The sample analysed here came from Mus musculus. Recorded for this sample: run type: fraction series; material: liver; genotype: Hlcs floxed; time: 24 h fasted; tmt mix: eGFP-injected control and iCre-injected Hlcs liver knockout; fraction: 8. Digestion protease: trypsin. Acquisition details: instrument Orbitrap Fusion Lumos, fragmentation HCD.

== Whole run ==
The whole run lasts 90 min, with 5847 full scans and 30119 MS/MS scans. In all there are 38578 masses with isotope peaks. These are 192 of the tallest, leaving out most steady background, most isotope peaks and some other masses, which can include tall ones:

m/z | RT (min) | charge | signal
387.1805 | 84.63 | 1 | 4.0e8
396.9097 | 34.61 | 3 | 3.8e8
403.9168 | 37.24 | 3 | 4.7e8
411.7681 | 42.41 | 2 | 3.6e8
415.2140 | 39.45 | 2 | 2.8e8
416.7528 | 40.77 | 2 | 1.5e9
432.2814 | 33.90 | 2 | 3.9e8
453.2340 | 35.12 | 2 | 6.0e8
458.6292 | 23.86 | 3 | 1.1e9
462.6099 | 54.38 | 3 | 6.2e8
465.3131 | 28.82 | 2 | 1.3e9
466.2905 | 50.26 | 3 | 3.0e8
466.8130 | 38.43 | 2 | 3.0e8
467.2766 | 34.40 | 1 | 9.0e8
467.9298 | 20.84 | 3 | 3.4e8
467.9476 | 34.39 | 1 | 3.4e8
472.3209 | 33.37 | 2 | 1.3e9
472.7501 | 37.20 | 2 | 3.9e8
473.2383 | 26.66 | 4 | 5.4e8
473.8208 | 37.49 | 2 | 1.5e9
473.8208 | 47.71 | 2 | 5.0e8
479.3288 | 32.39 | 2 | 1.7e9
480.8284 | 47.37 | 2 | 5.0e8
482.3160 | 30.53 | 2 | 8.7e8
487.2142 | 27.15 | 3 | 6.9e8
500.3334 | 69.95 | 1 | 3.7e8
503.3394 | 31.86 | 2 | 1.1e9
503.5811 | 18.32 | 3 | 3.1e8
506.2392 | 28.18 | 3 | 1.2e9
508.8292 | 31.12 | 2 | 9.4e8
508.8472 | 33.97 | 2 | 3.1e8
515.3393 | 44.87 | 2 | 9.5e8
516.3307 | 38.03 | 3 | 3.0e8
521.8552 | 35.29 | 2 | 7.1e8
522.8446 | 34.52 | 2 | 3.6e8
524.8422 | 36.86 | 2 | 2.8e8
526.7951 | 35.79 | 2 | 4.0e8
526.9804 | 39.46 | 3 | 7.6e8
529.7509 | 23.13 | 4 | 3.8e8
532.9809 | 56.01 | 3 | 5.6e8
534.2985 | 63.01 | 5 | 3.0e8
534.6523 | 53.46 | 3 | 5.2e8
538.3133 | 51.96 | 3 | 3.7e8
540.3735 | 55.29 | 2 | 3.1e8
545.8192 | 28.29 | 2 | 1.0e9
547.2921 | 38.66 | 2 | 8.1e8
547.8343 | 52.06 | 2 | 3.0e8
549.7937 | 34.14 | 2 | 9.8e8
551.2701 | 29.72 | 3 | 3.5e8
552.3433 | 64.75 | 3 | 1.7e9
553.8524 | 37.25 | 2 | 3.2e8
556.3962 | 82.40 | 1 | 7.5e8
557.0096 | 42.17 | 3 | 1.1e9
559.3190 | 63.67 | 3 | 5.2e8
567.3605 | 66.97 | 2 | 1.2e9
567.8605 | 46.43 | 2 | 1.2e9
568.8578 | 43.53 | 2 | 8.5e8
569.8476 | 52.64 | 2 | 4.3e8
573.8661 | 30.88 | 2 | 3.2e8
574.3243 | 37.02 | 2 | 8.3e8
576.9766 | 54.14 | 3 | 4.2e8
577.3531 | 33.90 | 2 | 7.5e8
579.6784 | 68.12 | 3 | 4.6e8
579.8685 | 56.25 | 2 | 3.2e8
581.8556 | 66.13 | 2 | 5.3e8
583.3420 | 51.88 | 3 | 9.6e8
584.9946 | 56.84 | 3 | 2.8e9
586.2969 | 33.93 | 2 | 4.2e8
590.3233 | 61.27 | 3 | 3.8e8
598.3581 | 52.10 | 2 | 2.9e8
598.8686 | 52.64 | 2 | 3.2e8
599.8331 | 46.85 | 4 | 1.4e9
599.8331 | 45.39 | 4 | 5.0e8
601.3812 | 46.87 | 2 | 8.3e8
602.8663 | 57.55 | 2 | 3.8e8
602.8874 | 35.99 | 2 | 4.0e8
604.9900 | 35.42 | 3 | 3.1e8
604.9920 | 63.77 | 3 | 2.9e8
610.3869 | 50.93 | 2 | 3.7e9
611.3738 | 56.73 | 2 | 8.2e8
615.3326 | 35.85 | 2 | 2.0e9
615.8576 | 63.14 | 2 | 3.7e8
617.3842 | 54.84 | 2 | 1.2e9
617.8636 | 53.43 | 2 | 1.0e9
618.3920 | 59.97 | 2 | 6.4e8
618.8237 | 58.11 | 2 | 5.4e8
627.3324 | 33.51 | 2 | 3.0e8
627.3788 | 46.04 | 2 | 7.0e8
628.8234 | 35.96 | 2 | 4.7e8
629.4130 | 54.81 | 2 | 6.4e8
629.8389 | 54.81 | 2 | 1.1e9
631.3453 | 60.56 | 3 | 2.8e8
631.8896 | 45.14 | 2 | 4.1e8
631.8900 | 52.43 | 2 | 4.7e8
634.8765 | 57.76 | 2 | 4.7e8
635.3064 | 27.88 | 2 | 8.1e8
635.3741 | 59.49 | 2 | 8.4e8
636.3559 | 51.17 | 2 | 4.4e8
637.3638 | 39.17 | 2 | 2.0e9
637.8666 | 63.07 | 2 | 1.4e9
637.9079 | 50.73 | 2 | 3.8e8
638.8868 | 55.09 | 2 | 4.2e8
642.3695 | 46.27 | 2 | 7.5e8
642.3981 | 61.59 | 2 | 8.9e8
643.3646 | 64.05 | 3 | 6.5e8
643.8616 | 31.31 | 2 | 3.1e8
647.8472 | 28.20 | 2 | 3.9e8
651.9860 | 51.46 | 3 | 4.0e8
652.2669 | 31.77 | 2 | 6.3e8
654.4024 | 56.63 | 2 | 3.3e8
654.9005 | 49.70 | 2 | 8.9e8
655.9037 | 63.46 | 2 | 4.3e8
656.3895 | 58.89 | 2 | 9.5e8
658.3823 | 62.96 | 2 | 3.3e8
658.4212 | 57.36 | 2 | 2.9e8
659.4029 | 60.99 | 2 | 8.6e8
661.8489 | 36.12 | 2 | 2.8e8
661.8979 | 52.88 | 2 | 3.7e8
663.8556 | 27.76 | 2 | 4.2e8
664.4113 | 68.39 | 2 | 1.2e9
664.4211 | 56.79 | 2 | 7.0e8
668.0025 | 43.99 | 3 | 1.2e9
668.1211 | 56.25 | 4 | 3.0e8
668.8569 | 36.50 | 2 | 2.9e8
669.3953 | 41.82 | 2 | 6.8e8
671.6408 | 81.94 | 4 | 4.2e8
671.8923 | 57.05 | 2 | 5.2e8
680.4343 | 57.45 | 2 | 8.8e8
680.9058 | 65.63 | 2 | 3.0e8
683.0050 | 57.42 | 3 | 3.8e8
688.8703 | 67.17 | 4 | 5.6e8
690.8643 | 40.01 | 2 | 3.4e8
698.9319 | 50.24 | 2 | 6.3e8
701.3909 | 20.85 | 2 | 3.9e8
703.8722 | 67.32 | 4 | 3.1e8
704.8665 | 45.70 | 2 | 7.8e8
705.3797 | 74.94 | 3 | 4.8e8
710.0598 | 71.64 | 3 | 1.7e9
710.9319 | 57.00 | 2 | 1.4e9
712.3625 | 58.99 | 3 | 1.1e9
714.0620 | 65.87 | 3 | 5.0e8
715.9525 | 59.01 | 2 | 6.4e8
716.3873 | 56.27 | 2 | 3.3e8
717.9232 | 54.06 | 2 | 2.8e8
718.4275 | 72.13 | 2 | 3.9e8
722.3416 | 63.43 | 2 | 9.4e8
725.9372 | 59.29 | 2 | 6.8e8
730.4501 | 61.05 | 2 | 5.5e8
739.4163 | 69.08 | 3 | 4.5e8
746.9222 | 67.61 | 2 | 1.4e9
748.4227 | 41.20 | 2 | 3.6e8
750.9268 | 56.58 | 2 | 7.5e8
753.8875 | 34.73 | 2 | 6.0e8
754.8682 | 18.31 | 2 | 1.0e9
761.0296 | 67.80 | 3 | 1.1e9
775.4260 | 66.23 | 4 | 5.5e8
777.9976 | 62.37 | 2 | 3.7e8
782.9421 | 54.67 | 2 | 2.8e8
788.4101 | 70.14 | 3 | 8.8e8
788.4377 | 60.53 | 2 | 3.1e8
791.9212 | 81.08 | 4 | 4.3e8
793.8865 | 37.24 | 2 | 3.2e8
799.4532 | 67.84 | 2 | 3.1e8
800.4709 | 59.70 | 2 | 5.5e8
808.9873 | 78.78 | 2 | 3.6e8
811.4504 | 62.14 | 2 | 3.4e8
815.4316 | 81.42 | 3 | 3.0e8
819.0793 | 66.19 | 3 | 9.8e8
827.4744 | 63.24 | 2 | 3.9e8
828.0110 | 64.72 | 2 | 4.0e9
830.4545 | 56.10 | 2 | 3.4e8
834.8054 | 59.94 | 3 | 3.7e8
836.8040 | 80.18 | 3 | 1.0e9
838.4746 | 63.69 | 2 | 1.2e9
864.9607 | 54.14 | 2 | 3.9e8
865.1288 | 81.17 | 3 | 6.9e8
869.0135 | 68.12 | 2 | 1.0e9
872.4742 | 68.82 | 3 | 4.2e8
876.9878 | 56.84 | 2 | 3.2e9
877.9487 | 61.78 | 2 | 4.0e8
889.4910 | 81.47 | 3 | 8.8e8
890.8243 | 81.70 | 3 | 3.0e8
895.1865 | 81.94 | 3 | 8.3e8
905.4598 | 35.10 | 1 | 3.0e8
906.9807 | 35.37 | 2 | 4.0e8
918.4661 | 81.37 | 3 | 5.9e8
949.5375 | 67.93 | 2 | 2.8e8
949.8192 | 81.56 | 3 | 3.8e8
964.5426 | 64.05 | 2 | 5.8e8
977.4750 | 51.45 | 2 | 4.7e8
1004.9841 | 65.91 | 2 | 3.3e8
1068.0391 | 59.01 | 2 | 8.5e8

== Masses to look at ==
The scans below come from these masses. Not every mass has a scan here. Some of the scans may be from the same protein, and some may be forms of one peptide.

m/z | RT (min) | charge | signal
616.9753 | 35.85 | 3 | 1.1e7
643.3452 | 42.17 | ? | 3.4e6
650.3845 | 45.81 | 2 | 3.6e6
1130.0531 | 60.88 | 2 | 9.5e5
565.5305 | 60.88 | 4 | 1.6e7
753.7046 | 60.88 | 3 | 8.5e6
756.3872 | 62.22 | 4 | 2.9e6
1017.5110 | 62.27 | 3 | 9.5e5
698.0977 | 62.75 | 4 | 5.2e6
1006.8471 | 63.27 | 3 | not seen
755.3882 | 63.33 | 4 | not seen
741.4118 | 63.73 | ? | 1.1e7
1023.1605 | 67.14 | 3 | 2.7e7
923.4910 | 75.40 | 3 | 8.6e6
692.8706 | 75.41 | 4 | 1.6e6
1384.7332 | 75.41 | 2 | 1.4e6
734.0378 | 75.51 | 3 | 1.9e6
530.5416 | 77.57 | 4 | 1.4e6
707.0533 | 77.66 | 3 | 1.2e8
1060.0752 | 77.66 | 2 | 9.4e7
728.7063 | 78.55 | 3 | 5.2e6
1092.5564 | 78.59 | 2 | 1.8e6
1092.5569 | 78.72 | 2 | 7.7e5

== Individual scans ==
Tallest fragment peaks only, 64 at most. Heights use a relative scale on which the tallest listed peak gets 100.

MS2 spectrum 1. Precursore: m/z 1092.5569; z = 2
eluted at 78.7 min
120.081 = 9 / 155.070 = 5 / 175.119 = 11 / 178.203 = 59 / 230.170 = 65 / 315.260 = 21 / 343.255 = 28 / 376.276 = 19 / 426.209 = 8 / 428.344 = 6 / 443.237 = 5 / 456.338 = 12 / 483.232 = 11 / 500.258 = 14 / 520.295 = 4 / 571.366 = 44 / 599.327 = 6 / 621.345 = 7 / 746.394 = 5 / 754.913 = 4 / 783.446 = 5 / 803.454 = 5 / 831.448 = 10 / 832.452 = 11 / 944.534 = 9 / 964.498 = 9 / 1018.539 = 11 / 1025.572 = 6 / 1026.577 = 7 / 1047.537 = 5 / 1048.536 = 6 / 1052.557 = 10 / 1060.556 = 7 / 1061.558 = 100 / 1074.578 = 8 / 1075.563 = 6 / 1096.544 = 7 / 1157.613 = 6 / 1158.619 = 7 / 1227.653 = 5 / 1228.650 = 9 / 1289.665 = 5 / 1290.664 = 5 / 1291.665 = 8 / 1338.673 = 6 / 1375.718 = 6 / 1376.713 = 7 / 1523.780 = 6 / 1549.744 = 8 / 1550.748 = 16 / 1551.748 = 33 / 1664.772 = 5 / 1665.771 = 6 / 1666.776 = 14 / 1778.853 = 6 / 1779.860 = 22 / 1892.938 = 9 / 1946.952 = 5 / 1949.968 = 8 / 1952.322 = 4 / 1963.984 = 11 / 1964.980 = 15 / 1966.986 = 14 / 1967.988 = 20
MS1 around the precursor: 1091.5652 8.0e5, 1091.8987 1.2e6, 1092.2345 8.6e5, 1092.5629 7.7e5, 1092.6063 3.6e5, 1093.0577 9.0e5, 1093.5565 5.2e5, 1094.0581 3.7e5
Sequence: (tmt)-LLDMELEM(ox)AFFVGPGNR (confidence 99%)
Fragment ions: 120.081 -> immonium F | 175.119 -> y1 | 230.170 -> whole tag | 315.260 -> a1 | 343.255 -> b1 | 426.209 -> y4-17 | 428.344 -> a2 | 443.237 -> y4 | 456.338 -> b2 | 483.232 -> y5-17 | 500.258 -> y5 | 571.366 -> b3 | 599.327 -> y6 | 746.394 -> y7 | 803.454 -> a5 | 831.448 -> b5 | 832.452 -> b5 isotope | 944.534 -> b6 | 964.498 -> y9 | 1047.537 -> y10-64 | 1048.536 -> y10-64 isotope | 1060.556 -> prec-64^2+ | 1227.653 -> b9-64 | 1289.665 -> y12-64 | 1290.664 -> y12-64 isotope | 1549.744 -> y14-64 | 1664.772 -> y15-64 | 1665.771 -> y15-64 isotope

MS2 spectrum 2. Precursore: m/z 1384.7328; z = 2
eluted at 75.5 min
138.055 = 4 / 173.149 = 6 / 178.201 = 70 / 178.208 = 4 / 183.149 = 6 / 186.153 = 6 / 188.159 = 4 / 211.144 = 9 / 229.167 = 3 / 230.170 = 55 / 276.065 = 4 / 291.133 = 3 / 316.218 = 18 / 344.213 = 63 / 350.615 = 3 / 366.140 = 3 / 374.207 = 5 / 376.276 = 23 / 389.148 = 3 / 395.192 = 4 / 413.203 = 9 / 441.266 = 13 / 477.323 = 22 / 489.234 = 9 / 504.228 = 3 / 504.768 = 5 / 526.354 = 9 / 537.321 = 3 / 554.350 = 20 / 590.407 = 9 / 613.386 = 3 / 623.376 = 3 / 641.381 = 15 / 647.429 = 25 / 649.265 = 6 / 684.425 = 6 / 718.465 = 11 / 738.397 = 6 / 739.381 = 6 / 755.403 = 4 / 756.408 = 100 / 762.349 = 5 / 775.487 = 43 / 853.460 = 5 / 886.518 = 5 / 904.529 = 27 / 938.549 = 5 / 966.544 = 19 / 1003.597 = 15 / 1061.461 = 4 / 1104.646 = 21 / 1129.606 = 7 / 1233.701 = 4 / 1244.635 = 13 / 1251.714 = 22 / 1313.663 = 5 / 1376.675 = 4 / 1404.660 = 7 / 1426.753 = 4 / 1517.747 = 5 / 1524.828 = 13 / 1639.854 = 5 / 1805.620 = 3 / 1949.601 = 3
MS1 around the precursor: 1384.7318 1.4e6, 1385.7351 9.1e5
Sequence: (tmt)-NPLSDPLYDC(cam)IFTVEGAGLTK(tmt) (confidence 99%)
Fragment ions: 183.149 -> internal-PL-28 | 211.144 -> internal-PL | 230.170 -> whole tag | 276.065 -> internal-DC(cam) | 316.218 -> a1 | 344.213 -> b1 | 374.207 -> internal-PLY | 376.276 -> y1 | 389.148 -> internal-DC(cam)I | 413.203 -> internal-PLSD | 441.266 -> b2 | 477.323 -> y2 | 489.234 -> internal-DPLY | 526.354 -> a3 | 537.321 -> b3-17 | 554.350 -> b3 | 590.407 -> y3 | 613.386 -> a4 | 623.376 -> b4-18 | 641.381 -> b4 | 647.429 -> y4 | 649.265 -> internal-PLYDC(cam) | 718.465 -> y5 | 738.397 -> b5-18 | 739.381 -> b5-17 | 756.408 -> b5 | 762.349 -> internal-PLYDC(cam)I | 775.487 -> y6 | 853.460 -> b6 | 886.518 -> y7-18 | 904.529 -> y7 | 938.549 -> a7 | 966.544 -> b7 | 1003.597 -> y8 | 1104.646 -> y9 | 1129.606 -> b8 | 1233.701 -> y10-18 | 1244.635 -> b9 | 1251.714 -> y10 | 1376.675 -> a10 | 1404.660 -> b10 | 1517.747 -> b11 | 1524.828 -> y12 | 1639.854 -> y13

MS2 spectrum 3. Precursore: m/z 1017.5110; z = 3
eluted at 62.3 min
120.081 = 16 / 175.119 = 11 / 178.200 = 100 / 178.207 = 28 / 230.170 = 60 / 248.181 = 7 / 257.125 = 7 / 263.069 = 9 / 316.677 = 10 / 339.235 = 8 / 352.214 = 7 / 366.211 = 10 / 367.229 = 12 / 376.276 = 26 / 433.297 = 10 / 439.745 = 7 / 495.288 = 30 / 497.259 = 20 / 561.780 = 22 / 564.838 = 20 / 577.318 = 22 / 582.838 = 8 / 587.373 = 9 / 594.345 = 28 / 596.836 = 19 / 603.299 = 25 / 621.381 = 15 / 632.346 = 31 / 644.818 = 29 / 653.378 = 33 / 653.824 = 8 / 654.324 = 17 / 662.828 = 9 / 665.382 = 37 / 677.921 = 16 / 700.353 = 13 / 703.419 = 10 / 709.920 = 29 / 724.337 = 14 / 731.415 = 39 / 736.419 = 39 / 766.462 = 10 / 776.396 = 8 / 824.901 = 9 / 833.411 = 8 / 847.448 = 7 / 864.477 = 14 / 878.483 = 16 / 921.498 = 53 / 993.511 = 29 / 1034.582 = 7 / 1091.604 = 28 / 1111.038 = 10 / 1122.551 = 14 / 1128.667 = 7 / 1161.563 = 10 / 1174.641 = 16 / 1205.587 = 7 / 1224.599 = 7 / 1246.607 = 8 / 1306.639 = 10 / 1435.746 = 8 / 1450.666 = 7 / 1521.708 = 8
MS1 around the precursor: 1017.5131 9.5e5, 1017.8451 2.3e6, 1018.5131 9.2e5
Sequence: (tmt)-HQHVFDETTLNNFM(ox)GLGQAAW(diox)K(tmt) (confidence 90%)
Fragment ions: 120.081 -> immonium F | 230.170 -> whole tag | 257.125 -> internal-GQA | 316.677 -> b3^2+ | 339.235 -> a1 | 366.211 -> b4^2+ | 367.229 -> b1 | 376.276 -> y1 | 439.745 -> b5^2+ | 495.288 -> b2 | 497.259 -> b6^2+ | 561.780 -> b7^2+ | 577.318 -> y2-17 | 594.345 -> y2 | 603.299 -> b8-18^2+ | 632.346 -> b3 | 653.824 -> b9-18^2+ | 662.828 -> b9^2+ | 665.382 -> y3 | 703.419 -> a4 | 731.415 -> b4 | 736.419 -> y4 | 776.396 -> b11^2+ | 824.901 -> b12-17^2+ | 833.411 -> b12^2+ | 847.448 -> y5-17 | 864.477 -> y5 | 878.483 -> b5 | 921.498 -> y6 | 993.511 -> b6 | 1034.582 -> y7 | 1091.604 -> y8 | 1122.551 -> b7 | 1174.641 -> y9-64 | 1205.587 -> b8-18 | 1306.639 -> b9-18 | 1435.746 -> y11-64

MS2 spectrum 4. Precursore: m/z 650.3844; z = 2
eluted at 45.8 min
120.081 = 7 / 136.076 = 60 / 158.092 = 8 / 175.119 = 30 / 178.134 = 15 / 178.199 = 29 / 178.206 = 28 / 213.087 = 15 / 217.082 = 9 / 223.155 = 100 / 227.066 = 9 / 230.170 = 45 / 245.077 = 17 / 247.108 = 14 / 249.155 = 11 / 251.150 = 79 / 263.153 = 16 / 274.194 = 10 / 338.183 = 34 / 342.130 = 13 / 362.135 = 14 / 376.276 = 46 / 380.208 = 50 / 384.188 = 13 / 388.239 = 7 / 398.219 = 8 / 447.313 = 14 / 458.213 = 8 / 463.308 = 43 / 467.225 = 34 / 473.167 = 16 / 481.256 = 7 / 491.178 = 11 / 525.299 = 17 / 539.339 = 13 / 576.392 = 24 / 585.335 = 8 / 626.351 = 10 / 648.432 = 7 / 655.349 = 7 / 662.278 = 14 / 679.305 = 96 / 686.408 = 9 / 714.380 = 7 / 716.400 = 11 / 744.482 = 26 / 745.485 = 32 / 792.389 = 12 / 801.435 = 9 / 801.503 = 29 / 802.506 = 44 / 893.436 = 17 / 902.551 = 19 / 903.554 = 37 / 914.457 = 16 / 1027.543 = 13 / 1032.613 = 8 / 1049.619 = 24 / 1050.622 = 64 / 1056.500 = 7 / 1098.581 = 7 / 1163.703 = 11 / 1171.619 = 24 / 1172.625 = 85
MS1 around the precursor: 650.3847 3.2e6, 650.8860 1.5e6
Sequence: HLFTGPALSK(tmt) (confidence 99%)
Fragment ions: 120.081 -> immonium F | 223.155 -> a2 | 230.170 -> whole tag | 251.150 -> b2 | 376.276 -> y1 | 380.208 -> b3-18 | 398.219 -> b3 | 463.308 -> y2 | 481.256 -> b4-18 | 576.392 -> y3 | 744.482 -> y5 | 801.503 -> y6 | 902.551 -> y7 | 1049.619 -> y8

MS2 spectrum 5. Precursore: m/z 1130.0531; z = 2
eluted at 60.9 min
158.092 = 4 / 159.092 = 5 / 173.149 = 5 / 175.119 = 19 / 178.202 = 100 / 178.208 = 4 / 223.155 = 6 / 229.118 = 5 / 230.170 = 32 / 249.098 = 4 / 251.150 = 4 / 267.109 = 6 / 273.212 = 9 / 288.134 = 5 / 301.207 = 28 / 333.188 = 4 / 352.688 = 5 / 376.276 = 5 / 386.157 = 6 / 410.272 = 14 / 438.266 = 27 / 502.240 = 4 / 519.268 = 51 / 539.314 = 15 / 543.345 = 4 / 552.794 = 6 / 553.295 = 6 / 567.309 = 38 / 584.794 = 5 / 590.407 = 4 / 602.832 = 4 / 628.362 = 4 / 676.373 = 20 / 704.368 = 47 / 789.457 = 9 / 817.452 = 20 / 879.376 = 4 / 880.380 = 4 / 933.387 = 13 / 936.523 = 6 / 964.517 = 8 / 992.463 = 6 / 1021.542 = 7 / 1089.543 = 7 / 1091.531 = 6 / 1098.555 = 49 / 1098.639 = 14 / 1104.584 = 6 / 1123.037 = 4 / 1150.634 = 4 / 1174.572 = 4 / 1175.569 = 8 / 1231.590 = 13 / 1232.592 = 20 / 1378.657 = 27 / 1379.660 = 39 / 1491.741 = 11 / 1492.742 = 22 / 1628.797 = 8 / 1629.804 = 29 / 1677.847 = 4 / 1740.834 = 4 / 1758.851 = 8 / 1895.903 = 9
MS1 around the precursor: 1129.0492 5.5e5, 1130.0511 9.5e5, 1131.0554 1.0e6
Sequence: (tmt)-AHEHIFGM(ox)VLMNDWSAR (confidence 99%)
Fragment ions: 158.092 -> y1-17 | 159.092 -> immonium W | 175.119 -> y1 | 230.170 -> whole tag | 273.212 -> a1 | 301.207 -> b1 | 333.188 -> y3 | 410.272 -> a2 | 438.266 -> b2 | 502.240 -> y4-17 | 519.268 -> y4 | 539.314 -> a3 | 567.309 -> b3 | 584.794 -> b8^2+ | 676.373 -> a4 | 704.368 -> b4 | 789.457 -> a5 | 817.452 -> b5 | 879.376 -> y7 | 880.380 -> y7 isotope | 936.523 -> a6 | 964.517 -> b6 | 992.463 -> y8 | 1021.542 -> b7 | 1091.531 -> y9 | 1104.584 -> b8-64 | 1174.572 -> y10-64 | 1231.590 -> y11-64 | 1378.657 -> y12-64 | 1379.660 -> y12-64 isotope | 1491.741 -> y13-64 | 1628.797 -> y14-64 | 1740.834 -> b13

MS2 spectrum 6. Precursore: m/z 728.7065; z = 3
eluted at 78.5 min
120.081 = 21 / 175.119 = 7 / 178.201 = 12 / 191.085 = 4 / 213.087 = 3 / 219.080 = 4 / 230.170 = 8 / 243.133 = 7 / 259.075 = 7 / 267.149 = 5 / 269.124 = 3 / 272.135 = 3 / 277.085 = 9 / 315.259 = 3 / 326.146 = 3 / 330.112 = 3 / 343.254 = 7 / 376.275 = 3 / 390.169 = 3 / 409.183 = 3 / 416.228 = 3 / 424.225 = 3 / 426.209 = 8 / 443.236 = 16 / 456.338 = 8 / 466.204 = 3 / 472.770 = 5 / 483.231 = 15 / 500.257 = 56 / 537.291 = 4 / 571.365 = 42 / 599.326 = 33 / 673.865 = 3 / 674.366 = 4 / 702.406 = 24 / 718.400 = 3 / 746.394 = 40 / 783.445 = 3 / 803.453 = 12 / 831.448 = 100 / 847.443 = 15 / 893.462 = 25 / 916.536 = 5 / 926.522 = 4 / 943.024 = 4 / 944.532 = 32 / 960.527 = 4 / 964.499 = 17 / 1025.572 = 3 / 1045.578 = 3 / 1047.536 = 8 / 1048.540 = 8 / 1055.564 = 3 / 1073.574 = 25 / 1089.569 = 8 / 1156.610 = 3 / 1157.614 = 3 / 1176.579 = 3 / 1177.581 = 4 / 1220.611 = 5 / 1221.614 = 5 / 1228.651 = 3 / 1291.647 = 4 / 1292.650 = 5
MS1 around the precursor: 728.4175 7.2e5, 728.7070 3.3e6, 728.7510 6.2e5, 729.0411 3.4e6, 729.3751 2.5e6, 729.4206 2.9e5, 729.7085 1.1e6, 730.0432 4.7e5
The same neutral mass as scan 1, in a different charge state and at about the same time. The peaks in common include scan 1's b5, b6, y1, y4, y5, y6, y7 and y9.
Sequence: (tmt)-LLDMELEM(ox)AFFVGPGNR (confidence 99%)
Fragment ions: 120.081 -> immonium F | 175.119 -> y1 | 191.085 -> internal-M(ox)A-28 | 219.080 -> internal-M(ox)A | 230.170 -> whole tag | 243.133 -> internal-EL | 259.075 -> internal-EM(ox)-18 | 269.124 -> internal-PGN | 272.135 -> y2-17 | 277.085 -> internal-EM(ox) | 315.259 -> a1 | 326.146 -> internal-GPGN | 343.254 -> b1 | 390.169 -> internal-LEM(ox) | 426.209 -> y4-17 | 443.236 -> y4 | 456.338 -> b2 | 483.231 -> y5-17 | 500.257 -> y5 | 571.365 -> b3 | 599.326 -> y6 | 702.406 -> b4 | 746.394 -> y7 | 803.453 -> a5 | 831.448 -> b5 | 893.462 -> y8 | 916.536 -> a6 | 926.522 -> b6-18 | 944.532 -> b6 | 964.499 -> y9 | 1045.578 -> a7 | 1047.536 -> y10-64 | 1048.540 -> y10-64 isotope | 1055.564 -> b7-18 | 1073.574 -> b7 | 1156.610 -> b8-64 | 1157.614 -> b8-64 isotope | 1176.579 -> y11-64 | 1177.581 -> y11-64 isotope | 1220.611 -> b8 | 1221.614 -> b8 isotope | 1291.647 -> b9 | 1292.650 -> b9 isotope

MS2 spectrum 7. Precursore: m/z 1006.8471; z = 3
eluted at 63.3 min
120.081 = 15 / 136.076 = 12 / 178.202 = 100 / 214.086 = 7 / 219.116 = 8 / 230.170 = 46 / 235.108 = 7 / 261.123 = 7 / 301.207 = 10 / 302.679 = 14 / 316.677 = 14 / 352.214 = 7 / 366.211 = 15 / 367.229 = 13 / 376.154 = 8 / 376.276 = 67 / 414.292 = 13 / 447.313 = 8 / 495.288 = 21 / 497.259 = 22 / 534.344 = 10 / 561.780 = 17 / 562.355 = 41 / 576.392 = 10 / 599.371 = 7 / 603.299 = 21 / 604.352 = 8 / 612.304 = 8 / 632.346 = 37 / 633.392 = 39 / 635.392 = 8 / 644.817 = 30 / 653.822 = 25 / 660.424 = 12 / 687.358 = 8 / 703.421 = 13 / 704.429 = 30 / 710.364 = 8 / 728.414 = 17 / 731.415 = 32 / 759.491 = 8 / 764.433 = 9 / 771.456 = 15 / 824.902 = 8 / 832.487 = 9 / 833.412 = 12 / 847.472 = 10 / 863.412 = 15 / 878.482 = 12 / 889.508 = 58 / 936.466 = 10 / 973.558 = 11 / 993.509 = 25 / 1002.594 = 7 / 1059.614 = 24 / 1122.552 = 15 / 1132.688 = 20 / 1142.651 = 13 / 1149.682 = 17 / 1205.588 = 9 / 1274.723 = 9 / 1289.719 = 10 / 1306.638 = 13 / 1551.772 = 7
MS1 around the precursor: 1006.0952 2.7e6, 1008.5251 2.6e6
Relative to scan 3, the neutral mass is about 31.99 Da lighter. Shared peaks include scan 3's b4^2+, b5, b6, b6^2+, b7, b7^2+, b12^2+ and y1. Shifted by that mass: that scan's y2 to 562.355, y3 to 633.392, y4 to 704.429, y5 to 832.487, y6 to 889.508.
Sequence: (tmt)-HQHVFDETTLNNFM(ox)GLGQAAWK(tmt) (confidence 99%)
Fragment ions: 120.081 -> immonium F | 230.170 -> whole tag | 316.677 -> b3^2+ | 366.211 -> b4^2+ | 367.229 -> b1 | 376.276 -> y1 | 495.288 -> b2 | 497.259 -> b6^2+ | 561.780 -> b7^2+ | 562.355 -> y2 | 603.299 -> b8-18^2+ | 604.352 -> a3 | 612.304 -> b8^2+ | 632.346 -> b3 | 633.392 -> y3 | 653.822 -> b9-18^2+ | 703.421 -> a4 | 704.429 -> y4 | 710.364 -> b10-18^2+ | 731.415 -> b4 | 824.902 -> b12-17^2+ | 832.487 -> y5 | 833.412 -> b12^2+ | 878.482 -> b5 | 889.508 -> y6 | 993.509 -> b6 | 1002.594 -> y7 | 1059.614 -> y8 | 1122.552 -> b7 | 1142.651 -> y9-64 | 1205.588 -> b8-18 | 1289.719 -> y10-64 | 1306.638 -> b9-18 | 1551.772 -> b11

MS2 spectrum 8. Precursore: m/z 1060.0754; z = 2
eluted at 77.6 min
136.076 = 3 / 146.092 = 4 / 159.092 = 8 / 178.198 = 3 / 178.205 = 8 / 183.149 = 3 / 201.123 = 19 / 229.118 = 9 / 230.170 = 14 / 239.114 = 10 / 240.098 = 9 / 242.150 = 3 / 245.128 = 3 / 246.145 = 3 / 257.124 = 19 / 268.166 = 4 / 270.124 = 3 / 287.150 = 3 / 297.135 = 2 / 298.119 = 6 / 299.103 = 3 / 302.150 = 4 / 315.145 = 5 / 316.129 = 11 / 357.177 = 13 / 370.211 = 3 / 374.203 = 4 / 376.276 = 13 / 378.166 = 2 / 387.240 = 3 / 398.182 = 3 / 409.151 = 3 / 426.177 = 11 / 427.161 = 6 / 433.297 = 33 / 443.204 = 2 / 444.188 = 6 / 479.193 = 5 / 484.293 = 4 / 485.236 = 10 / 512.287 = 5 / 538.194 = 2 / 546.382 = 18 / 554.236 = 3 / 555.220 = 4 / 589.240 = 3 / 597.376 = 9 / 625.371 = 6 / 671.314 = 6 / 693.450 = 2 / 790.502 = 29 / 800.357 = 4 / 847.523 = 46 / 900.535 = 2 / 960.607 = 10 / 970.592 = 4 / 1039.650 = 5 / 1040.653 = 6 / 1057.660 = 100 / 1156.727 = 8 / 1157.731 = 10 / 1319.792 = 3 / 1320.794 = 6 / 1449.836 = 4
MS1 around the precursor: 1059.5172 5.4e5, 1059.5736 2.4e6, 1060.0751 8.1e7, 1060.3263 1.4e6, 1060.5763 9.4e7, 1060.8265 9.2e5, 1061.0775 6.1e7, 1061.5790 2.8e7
Sequence: DIQQWEYVPLGPFLGK(tmt) (confidence 99%)
Fragment ions: 136.076 -> immonium Y | 159.092 -> immonium W | 201.123 -> a2 | 229.118 -> b2 | 230.170 -> whole tag | 242.150 -> internal-IQ | 245.128 -> internal-PF | 257.124 -> internal-QQ | 268.166 -> internal-PLG | 287.150 -> internal-QW-28 | 298.119 -> internal-WE-18 | 302.150 -> internal-GPF | 315.145 -> internal-QW | 316.129 -> internal-WE | 357.177 -> b3 | 370.211 -> internal-IQQ | 376.276 -> y1 | 426.177 -> internal-QWE-18 | 433.297 -> y2 | 443.204 -> internal-QQW | 444.188 -> internal-QWE | 479.193 -> internal-WEY | 485.236 -> b4 | 512.287 -> internal-PLGPF | 546.382 -> y3 | 625.371 -> internal-PLGPFL | 671.314 -> b5 | 693.450 -> y4 | 790.502 -> y5 | 800.357 -> b6 | 847.523 -> y6 | 960.607 -> y7 | 1057.660 -> y8 | 1156.727 -> y9 | 1157.731 -> y9 isotope | 1319.792 -> y10

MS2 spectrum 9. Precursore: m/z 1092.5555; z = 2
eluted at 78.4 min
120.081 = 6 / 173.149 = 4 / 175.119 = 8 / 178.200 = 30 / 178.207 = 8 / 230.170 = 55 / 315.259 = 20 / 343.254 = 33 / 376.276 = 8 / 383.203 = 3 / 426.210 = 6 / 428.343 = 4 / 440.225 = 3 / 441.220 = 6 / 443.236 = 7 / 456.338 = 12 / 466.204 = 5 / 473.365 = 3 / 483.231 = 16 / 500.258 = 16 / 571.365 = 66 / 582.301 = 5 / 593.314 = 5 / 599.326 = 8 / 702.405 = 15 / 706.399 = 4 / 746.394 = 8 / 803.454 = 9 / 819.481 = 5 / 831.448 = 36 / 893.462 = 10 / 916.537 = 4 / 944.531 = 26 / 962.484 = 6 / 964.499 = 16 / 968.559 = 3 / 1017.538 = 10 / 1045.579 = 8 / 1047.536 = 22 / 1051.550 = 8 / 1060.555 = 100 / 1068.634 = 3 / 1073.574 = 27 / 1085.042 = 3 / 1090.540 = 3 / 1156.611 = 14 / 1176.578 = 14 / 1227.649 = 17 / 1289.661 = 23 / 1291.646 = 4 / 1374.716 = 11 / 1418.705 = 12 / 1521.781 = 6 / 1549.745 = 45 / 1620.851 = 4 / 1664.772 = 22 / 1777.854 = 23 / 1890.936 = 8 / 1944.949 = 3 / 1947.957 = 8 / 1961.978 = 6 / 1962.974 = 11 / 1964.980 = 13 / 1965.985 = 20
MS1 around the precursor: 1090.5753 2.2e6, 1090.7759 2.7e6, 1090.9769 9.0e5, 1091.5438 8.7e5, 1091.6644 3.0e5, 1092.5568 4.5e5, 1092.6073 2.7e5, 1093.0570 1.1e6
The same neutral mass as scan 6, in a different charge state and at about the same time. Shared peaks include scan 6's b9, y1, y4, y5, y6, y7, y8 and y9.
Sequence: (tmt)-LLDMELEM(ox)AFFVGPGNR (confidence 99%)
Fragment ions: 120.081 -> immonium F | 175.119 -> y1 | 230.170 -> whole tag | 315.259 -> a1 | 343.254 -> b1 | 426.210 -> y4-17 | 428.343 -> a2 | 443.236 -> y4 | 456.338 -> b2 | 483.231 -> y5-17 | 500.258 -> y5 | 571.365 -> b3 | 582.301 -> y6-17 | 599.326 -> y6 | 702.405 -> b4 | 746.394 -> y7 | 803.454 -> a5 | 831.448 -> b5 | 893.462 -> y8 | 916.537 -> a6 | 944.531 -> b6 | 964.499 -> y9 | 1045.579 -> a7 | 1047.536 -> y10-64 | 1060.555 -> prec-64^2+ | 1073.574 -> b7 | 1156.611 -> b8-64 | 1176.578 -> y11-64 | 1227.649 -> b9-64 | 1289.661 -> y12-64 | 1291.646 -> b9 | 1374.716 -> b10-64 | 1418.705 -> y13-64 | 1521.781 -> b11-64 | 1549.745 -> y14-64 | 1620.851 -> b12-64 | 1664.772 -> y15-64 | 1777.854 -> y16-64

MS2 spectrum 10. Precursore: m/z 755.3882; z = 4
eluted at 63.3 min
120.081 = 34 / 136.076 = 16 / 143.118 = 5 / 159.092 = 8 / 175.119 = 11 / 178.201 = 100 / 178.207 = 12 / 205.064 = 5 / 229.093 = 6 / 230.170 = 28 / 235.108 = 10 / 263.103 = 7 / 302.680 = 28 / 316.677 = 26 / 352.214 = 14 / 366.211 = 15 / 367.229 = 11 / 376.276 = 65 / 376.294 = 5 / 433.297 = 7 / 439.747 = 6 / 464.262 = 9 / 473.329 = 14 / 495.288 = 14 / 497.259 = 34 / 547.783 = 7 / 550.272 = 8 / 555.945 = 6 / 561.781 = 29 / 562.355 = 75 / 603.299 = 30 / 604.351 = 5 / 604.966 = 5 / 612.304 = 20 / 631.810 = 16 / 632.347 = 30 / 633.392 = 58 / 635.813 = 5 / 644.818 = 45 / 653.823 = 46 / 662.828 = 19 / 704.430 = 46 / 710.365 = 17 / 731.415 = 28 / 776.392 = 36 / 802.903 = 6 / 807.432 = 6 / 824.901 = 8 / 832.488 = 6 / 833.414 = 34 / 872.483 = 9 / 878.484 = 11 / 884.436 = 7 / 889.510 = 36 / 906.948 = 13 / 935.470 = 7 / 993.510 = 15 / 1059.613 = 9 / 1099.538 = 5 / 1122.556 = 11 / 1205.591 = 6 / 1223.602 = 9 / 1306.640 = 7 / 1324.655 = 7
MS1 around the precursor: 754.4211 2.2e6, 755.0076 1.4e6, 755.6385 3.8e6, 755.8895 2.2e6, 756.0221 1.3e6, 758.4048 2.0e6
The same neutral mass as scan 7, in a different charge state and at about the same time. Shared peaks include scan 7's b12^2+, y1, y2, y3, y4, y5, y6 and y8.
Sequence: (tmt)-HQHVFDETTLNNFM(ox)GLGQAAWK(tmt) (confidence 99%)
Fragment ions: 120.081 -> immonium F | 159.092 -> immonium W | 205.064 -> internal-M(ox)G | 229.093 -> internal-NN | 230.170 -> whole tag | 235.108 -> internal-FD-28 | 263.103 -> internal-FD | 316.677 -> b3^2+ | 366.211 -> b4^2+ | 367.229 -> b1 | 376.276 -> y1 | 439.747 -> b5^2+ | 495.288 -> b2 | 497.259 -> b6^2+ | 555.945 -> b12^3+ | 561.781 -> b7^2+ | 562.355 -> y2 | 603.299 -> b8-18^2+ | 604.351 -> a3 | 604.966 -> b13^3+ | 612.304 -> b8^2+ | 632.347 -> b3 | 633.392 -> y3 | 653.823 -> b9-18^2+ | 662.828 -> b9^2+ | 704.430 -> y4 | 710.365 -> b10-18^2+ | 731.415 -> b4 | 776.392 -> b11^2+ | 824.901 -> b12-17^2+ | 832.488 -> y5 | 833.414 -> b12^2+ | 872.483 -> y6-17 | 878.484 -> b5 | 889.510 -> y6 | 906.948 -> b13^2+ | 993.510 -> b6 | 1059.613 -> y8 | 1122.556 -> b7 | 1205.591 -> b8-18 | 1223.602 -> b8 | 1306.640 -> b9-18 | 1324.655 -> b9

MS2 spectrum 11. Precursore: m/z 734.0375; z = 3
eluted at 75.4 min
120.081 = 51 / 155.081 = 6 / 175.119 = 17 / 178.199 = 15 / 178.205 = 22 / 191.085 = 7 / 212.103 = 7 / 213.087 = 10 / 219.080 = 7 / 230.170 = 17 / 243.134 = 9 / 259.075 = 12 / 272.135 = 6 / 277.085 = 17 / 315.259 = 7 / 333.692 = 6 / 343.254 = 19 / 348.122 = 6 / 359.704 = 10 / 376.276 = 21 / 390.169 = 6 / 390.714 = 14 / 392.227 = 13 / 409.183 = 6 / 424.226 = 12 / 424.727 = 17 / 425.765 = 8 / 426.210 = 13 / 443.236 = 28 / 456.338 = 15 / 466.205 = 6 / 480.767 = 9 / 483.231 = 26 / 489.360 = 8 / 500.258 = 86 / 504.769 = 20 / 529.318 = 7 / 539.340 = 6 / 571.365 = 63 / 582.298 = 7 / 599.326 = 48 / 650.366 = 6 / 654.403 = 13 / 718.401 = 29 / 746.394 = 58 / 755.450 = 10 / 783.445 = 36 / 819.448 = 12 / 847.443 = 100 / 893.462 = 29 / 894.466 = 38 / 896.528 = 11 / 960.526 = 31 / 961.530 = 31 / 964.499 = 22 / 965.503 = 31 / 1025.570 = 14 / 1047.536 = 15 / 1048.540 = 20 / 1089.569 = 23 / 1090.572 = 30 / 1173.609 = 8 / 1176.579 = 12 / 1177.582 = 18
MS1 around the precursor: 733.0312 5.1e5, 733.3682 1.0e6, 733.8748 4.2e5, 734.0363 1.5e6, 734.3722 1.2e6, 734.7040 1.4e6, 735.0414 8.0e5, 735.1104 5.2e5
Against scan 1, the neutral mass is about 15.99 Da heavier. Recurring here: that scan's b2, b3, y1, y4, y5, y6, y7 and y9. Shifted by that mass: that scan's b5 to 847.443, b6 to 960.526.
Sequence: (tmt)-LLDM(ox)ELEM(ox)AFFVGPGNR (confidence 99%)
Fragment ions: 120.081 -> immonium F | 155.081 -> internal-GP | 175.119 -> y1 | 191.085 -> internal-M(ox)A-28 | 212.103 -> internal-GPG | 219.080 -> internal-M(ox)A | 230.170 -> whole tag | 243.134 -> internal-EL | 259.075 -> internal-M(ox)E-18 | 272.135 -> y2-17 | 277.085 -> internal-M(ox)E | 315.259 -> a1 | 343.254 -> b1 | 348.122 -> internal-EM(ox)A | 390.169 -> internal-M(ox)EL | 426.210 -> y4-17 | 443.236 -> y4 | 456.338 -> b2 | 483.231 -> y5-17 | 500.258 -> y5 | 571.365 -> b3 | 582.298 -> y6-17 | 599.326 -> y6 | 654.403 -> b4-64 | 718.401 -> b4 | 746.394 -> y7 | 783.445 -> b5-64 | 819.448 -> a5 | 847.443 -> b5 | 893.462 -> y8 | 896.528 -> b6-64 | 960.526 -> b6 | 961.530 -> b6 isotope | 964.499 -> y9 | 1025.570 -> b7-64 | 1047.536 -> y10-64 | 1048.540 -> y10-64 isotope | 1089.569 -> b7 | 1090.572 -> b7 isotope | 1176.579 -> y11-64

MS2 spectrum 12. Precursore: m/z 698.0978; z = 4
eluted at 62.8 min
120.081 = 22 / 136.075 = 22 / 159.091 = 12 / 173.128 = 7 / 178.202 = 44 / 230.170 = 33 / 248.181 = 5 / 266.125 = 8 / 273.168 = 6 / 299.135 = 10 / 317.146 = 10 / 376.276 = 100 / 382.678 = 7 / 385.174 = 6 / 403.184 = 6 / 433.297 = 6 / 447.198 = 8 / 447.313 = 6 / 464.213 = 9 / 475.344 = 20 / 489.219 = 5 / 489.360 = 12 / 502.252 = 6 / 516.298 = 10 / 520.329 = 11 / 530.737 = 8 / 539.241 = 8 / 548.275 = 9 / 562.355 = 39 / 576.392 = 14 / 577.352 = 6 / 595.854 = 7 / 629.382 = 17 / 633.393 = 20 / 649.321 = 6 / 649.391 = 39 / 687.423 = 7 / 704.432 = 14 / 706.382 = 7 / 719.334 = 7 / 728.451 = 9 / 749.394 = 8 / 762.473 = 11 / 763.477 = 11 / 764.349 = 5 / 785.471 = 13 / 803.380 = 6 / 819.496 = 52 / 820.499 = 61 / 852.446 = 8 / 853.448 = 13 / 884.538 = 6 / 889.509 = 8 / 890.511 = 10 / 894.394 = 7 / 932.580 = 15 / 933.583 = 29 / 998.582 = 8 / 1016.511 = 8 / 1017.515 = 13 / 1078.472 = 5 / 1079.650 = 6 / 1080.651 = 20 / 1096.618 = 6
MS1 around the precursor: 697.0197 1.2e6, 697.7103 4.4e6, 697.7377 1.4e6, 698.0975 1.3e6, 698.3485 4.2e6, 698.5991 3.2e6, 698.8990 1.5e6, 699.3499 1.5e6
Relative to scan 7, this peptide measures about 229.16 Da lighter. Shared peaks include scan 7's y1, y2, y3, y4 and y6. Shifted by that mass: that scan's b2 to 266.125, b3 to 403.184, b4 to 502.252, b5 to 649.321, b6 to 764.349.
Sequence: HQHVFDETTLNNFM(ox)GLGQAAWK(tmt) (confidence 99%)
Fragment ions: 120.081 -> immonium F | 159.091 -> immonium W | 230.170 -> whole tag | 266.125 -> b2 | 273.168 -> y2-17^2+ | 376.276 -> y1 | 382.678 -> b6^2+ | 385.174 -> b3-18 | 403.184 -> b3 | 447.198 -> b7^2+ | 502.252 -> b4 | 539.241 -> b9-18^2+ | 562.355 -> y2 | 633.393 -> y3 | 649.321 -> b5 | 704.432 -> y4 | 764.349 -> b6 | 889.509 -> y6 | 894.394 -> b15^2+

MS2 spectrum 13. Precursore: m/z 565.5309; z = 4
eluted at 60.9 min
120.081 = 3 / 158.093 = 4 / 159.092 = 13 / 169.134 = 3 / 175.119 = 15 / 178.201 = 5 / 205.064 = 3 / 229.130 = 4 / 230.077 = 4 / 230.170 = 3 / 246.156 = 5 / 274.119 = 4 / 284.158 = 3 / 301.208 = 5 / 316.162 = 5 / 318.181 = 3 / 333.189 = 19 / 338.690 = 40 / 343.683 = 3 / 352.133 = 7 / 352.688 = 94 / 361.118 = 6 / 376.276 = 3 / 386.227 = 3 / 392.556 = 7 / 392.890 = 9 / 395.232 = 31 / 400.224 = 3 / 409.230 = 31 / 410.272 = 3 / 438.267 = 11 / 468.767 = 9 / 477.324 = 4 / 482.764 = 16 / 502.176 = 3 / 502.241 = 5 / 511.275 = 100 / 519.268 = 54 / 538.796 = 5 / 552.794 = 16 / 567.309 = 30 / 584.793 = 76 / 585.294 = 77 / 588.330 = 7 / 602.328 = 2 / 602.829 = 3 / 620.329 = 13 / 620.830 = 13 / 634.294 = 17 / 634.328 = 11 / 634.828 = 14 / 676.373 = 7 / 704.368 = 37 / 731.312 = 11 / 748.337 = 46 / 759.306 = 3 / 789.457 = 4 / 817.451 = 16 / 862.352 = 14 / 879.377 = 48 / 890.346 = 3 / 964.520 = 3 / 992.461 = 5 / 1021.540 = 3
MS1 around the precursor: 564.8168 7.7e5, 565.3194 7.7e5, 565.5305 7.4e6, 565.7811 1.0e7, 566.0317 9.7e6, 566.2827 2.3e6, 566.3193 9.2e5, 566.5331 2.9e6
Same neutral mass as scan 5, at another charge and at about the same time. The peaks in common include that scan's b6, b7, b8^2+, y1, y3, y4, y7 and y8.
Sequence: (tmt)-AHEHIFGM(ox)VLMNDWSAR (confidence 99%)
Fragment ions: 120.081 -> immonium F | 158.093 -> y1-17 | 159.092 -> immonium W | 175.119 -> y1 | 205.064 -> internal-GM(ox) | 229.130 -> y2-17 | 230.077 -> internal-ND | 230.170 -> whole tag | 246.156 -> y2 | 274.119 -> internal-WS | 284.158 -> b3^2+ | 301.208 -> b1 | 316.162 -> y3-17 | 318.181 -> internal-IFG | 333.189 -> y3 | 343.683 -> b4-18^2+ | 352.133 -> internal-FGM(ox) | 352.688 -> b4^2+ | 361.118 -> internal-MND | 400.224 -> b5-18^2+ | 409.230 -> b5^2+ | 410.272 -> a2 | 438.267 -> b2 | 482.764 -> b6^2+ | 502.241 -> y4-17 | 511.275 -> b7^2+ | 519.268 -> y4 | 567.309 -> b3 | 584.793 -> b8^2+ | 585.294 -> b8^2+ isotope | 634.294 -> y5 | 634.328 -> b9^2+ | 634.828 -> b9^2+ isotope | 676.373 -> a4 | 704.368 -> b4 | 731.312 -> y6-17 | 748.337 -> y6 | 789.457 -> a5 | 817.451 -> b5 | 862.352 -> y7-17 | 879.377 -> y7 | 964.520 -> b6 | 992.461 -> y8 | 1021.540 -> b7

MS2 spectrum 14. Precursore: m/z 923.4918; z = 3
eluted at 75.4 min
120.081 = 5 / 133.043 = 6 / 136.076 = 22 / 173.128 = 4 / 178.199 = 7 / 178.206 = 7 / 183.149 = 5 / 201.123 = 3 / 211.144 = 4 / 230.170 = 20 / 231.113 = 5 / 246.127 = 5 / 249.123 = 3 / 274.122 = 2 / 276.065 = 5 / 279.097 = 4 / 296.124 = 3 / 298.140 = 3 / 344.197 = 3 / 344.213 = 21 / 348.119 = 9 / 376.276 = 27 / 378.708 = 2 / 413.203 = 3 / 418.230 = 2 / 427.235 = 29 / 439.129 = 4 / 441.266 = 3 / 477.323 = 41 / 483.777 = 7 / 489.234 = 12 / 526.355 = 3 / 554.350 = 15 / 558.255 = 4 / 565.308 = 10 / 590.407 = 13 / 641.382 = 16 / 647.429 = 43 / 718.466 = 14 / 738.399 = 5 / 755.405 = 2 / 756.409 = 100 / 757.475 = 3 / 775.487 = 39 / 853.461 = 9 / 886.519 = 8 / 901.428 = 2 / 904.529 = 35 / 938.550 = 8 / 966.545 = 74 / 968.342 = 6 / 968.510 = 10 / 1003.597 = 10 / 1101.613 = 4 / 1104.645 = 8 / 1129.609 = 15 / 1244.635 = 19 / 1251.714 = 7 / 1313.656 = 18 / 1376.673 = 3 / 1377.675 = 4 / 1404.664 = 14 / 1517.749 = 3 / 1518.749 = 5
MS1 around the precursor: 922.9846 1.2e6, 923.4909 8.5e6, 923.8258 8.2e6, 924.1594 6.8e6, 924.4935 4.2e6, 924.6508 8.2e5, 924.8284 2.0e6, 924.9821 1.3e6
Same neutral mass as scan 2, at another charge and at about the same time. The peaks in common include scan 2's y3, y4, y5, y6, y7, y8, y9 and y10.
Sequence: (tmt)-NPLSDPLYDC(cam)IFTVEGAGLTK(tmt) (confidence 99%)
Fragment ions: 120.081 -> immonium F | 133.043 -> immonium C(cam) | 136.076 -> immonium Y | 173.128 -> internal-LS-28 | 183.149 -> internal-PL-28 | 201.123 -> internal-LS | 211.144 -> internal-PL | 230.170 -> whole tag | 231.113 -> internal-FT-18 | 246.127 -> internal-C(cam)I-28 | 249.123 -> internal-FT | 274.122 -> internal-C(cam)I | 276.065 -> internal-DC(cam) | 279.097 -> internal-YD | 344.213 -> b1 | 376.276 -> y1 | 413.203 -> internal-PLSD | 439.129 -> internal-YDC(cam) | 441.266 -> b2 | 477.323 -> y2 | 489.234 -> internal-DPLY | 526.355 -> a3 | 554.350 -> b3 | 590.407 -> y3 | 641.382 -> b4 | 647.429 -> y4 | 718.466 -> y5 | 738.399 -> b5-18 | 756.409 -> b5 | 757.475 -> y6-18 | 775.487 -> y6 | 853.461 -> b6 | 886.519 -> y7-18 | 904.529 -> y7 | 938.550 -> a7 | 966.545 -> b7 | 1003.597 -> y8 | 1101.613 -> a8 | 1104.645 -> y9 | 1129.609 -> b8 | 1244.635 -> b9 | 1251.714 -> y10 | 1376.673 -> a10 | 1377.675 -> a10 isotope | 1404.664 -> b10 | 1517.749 -> b11 | 1518.749 -> b11 isotope

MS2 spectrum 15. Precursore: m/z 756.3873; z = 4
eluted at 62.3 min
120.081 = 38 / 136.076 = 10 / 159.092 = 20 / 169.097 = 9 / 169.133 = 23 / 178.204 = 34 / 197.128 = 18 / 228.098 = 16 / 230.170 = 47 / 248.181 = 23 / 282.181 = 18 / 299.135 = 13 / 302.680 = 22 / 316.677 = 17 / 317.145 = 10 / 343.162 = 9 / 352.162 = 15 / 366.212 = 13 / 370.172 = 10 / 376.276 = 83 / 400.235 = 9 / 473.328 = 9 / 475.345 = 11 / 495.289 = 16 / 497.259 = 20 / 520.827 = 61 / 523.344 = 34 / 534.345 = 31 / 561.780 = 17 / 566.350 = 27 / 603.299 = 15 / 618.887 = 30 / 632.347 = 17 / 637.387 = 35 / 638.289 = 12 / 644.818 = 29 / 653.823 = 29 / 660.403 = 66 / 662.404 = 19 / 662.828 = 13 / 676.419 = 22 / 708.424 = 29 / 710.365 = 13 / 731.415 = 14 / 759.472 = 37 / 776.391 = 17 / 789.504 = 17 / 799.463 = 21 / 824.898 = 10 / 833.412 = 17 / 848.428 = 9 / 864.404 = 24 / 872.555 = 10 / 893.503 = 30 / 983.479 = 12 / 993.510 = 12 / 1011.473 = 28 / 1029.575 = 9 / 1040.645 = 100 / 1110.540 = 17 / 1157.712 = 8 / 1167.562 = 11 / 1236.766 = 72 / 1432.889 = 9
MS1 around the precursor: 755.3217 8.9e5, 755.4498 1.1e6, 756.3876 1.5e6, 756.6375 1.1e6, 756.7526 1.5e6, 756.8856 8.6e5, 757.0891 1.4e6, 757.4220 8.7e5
Relative to scan 10, this peptide measures about 4.00 Da heavier. Recurring here: that scan's b4^2+, b6, b6^2+, b7^2+, b9^2+, b11^2+, b12^2+ and y1. Shifted by that mass: scan 10's y2 to 566.350, y3 to 637.387, y4 to 708.424, y6 to 893.503.
Sequence: (tmt)-HQHVFDETTLNNFM(ox)GLGQAAW(kyn)K(tmt) (confidence 90%)
Fragment ions: 120.081 -> immonium F | 159.092 -> immonium W | 230.170 -> whole tag | 316.677 -> b3^2+ | 366.212 -> b4^2+ | 376.276 -> y1 | 495.289 -> b2 | 497.259 -> b6^2+ | 561.780 -> b7^2+ | 566.350 -> y2 | 603.299 -> b8-18^2+ | 632.347 -> b3 | 637.387 -> y3 | 653.823 -> b9-18^2+ | 662.828 -> b9^2+ | 708.424 -> y4 | 710.365 -> b10-18^2+ | 731.415 -> b4 | 776.391 -> b11^2+ | 824.898 -> b12-17^2+ | 833.412 -> b12^2+ | 893.503 -> y6 | 993.510 -> b6

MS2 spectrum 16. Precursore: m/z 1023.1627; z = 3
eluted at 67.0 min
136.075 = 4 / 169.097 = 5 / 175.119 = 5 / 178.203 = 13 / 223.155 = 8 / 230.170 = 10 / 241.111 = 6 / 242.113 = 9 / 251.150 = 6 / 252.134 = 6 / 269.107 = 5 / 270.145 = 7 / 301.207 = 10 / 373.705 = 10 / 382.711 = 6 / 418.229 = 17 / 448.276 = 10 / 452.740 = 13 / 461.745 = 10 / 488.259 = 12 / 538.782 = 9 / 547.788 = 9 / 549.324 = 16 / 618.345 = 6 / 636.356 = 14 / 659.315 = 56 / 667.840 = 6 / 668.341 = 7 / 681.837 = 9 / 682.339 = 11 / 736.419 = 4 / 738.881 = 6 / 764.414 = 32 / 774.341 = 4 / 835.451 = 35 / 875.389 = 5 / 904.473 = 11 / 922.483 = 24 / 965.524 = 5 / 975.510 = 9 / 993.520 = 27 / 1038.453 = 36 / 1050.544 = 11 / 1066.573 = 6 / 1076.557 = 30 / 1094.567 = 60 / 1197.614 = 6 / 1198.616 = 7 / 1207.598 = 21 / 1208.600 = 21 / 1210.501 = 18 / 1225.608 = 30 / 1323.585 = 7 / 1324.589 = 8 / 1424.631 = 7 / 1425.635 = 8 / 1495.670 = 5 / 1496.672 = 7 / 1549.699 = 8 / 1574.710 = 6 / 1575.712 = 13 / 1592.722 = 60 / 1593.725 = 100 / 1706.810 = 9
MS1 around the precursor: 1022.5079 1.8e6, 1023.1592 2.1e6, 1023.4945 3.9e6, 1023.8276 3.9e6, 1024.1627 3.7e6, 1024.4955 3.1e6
Sequence: (tmt)-AFTSQASATMHLPATIGDYTDFYSSR (confidence 99%)
Fragment ions: 136.075 -> immonium Y | 169.097 -> internal-PA | 175.119 -> y1 | 223.155 -> internal-HL-28 | 230.170 -> whole tag | 241.111 -> internal-MH-28 | 251.150 -> internal-HL | 252.134 -> internal-PAT-18 | 269.107 -> internal-MH | 270.145 -> internal-PAT | 301.207 -> b1 | 448.276 -> b2 | 549.324 -> b3 | 618.345 -> b4-18 | 636.356 -> b4 | 659.315 -> y5 | 681.837 -> b11^2+ | 682.339 -> b11^2+ isotope | 736.419 -> a5 | 764.414 -> b5 | 774.341 -> y6 | 835.451 -> b6 | 875.389 -> y7 | 904.473 -> b7-18 | 922.483 -> b7 | 965.524 -> a8 | 975.510 -> b8-18 | 993.520 -> b8 | 1038.453 -> y8 | 1066.573 -> a9 | 1076.557 -> b9-18 | 1094.567 -> b9 | 1197.614 -> a10 | 1198.616 -> a10 isotope | 1207.598 -> b10-18 | 1208.600 -> b10-18 isotope | 1210.501 -> y10 | 1225.608 -> b10 | 1323.585 -> y11 | 1324.589 -> y11 isotope | 1424.631 -> y12 | 1425.635 -> y12 isotope | 1495.670 -> y13 | 1496.672 -> y13 isotope | 1574.710 -> y14-18 | 1592.722 -> y14 | 1593.725 -> y14 isotope

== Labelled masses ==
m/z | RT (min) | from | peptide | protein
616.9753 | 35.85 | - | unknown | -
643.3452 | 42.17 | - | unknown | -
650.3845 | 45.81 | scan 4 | HLFTGPALSK(tmt) | Fah
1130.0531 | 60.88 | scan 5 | (tmt)-AHEHIFGM(ox)VLMNDWSAR | Fah
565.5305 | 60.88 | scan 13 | (tmt)-AHEHIFGM(ox)VLMNDWSAR | Fah
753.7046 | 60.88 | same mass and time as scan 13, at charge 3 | (tmt)-AHEHIFGM(ox)VLMNDWSAR | Fah
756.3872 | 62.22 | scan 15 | (tmt)-HQHVFDETTLNNFM(ox)GLGQAAW(kyn)K(tmt) | Fah
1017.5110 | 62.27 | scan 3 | (tmt)-HQHVFDETTLNNFM(ox)GLGQAAW(diox)K(tmt) | Fah
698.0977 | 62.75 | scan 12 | HQHVFDETTLNNFM(ox)GLGQAAWK(tmt) | Fah
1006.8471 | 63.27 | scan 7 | (tmt)-HQHVFDETTLNNFM(ox)GLGQAAWK(tmt) | Fah
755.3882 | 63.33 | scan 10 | (tmt)-HQHVFDETTLNNFM(ox)GLGQAAWK(tmt) | Fah
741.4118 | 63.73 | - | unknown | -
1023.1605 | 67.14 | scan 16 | (tmt)-AFTSQASATMHLPATIGDYTDFYSSR | Fah
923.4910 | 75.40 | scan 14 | (tmt)-NPLSDPLYDC(cam)IFTVEGAGLTK(tmt) | Tgm2
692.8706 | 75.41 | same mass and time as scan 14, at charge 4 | (tmt)-NPLSDPLYDC(cam)IFTVEGAGLTK(tmt) | Tgm2
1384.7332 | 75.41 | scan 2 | (tmt)-NPLSDPLYDC(cam)IFTVEGAGLTK(tmt) | Tgm2
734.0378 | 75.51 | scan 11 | (tmt)-LLDM(ox)ELEM(ox)AFFVGPGNR | Fah
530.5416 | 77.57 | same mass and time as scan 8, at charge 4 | DIQQWEYVPLGPFLGK(tmt) | Fah
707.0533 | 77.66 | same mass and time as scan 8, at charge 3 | DIQQWEYVPLGPFLGK(tmt) | Fah
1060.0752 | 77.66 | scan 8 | DIQQWEYVPLGPFLGK(tmt) | Fah
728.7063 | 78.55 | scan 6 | (tmt)-LLDMELEM(ox)AFFVGPGNR | Fah
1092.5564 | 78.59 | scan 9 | (tmt)-LLDMELEM(ox)AFFVGPGNR | Fah
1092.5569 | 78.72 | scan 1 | (tmt)-LLDMELEM(ox)AFFVGPGNR | Fah

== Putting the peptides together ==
- Scans 1, 3, 4, 5, 6, 7, 8, 9, 10, 11, 12, 13, 15 and 16: 6 peptides of Fumarylacetoacetase (Fah, P35505). These scans cover residues 48-79, 106-131, 195-211 and 221-253 of its 419 residues.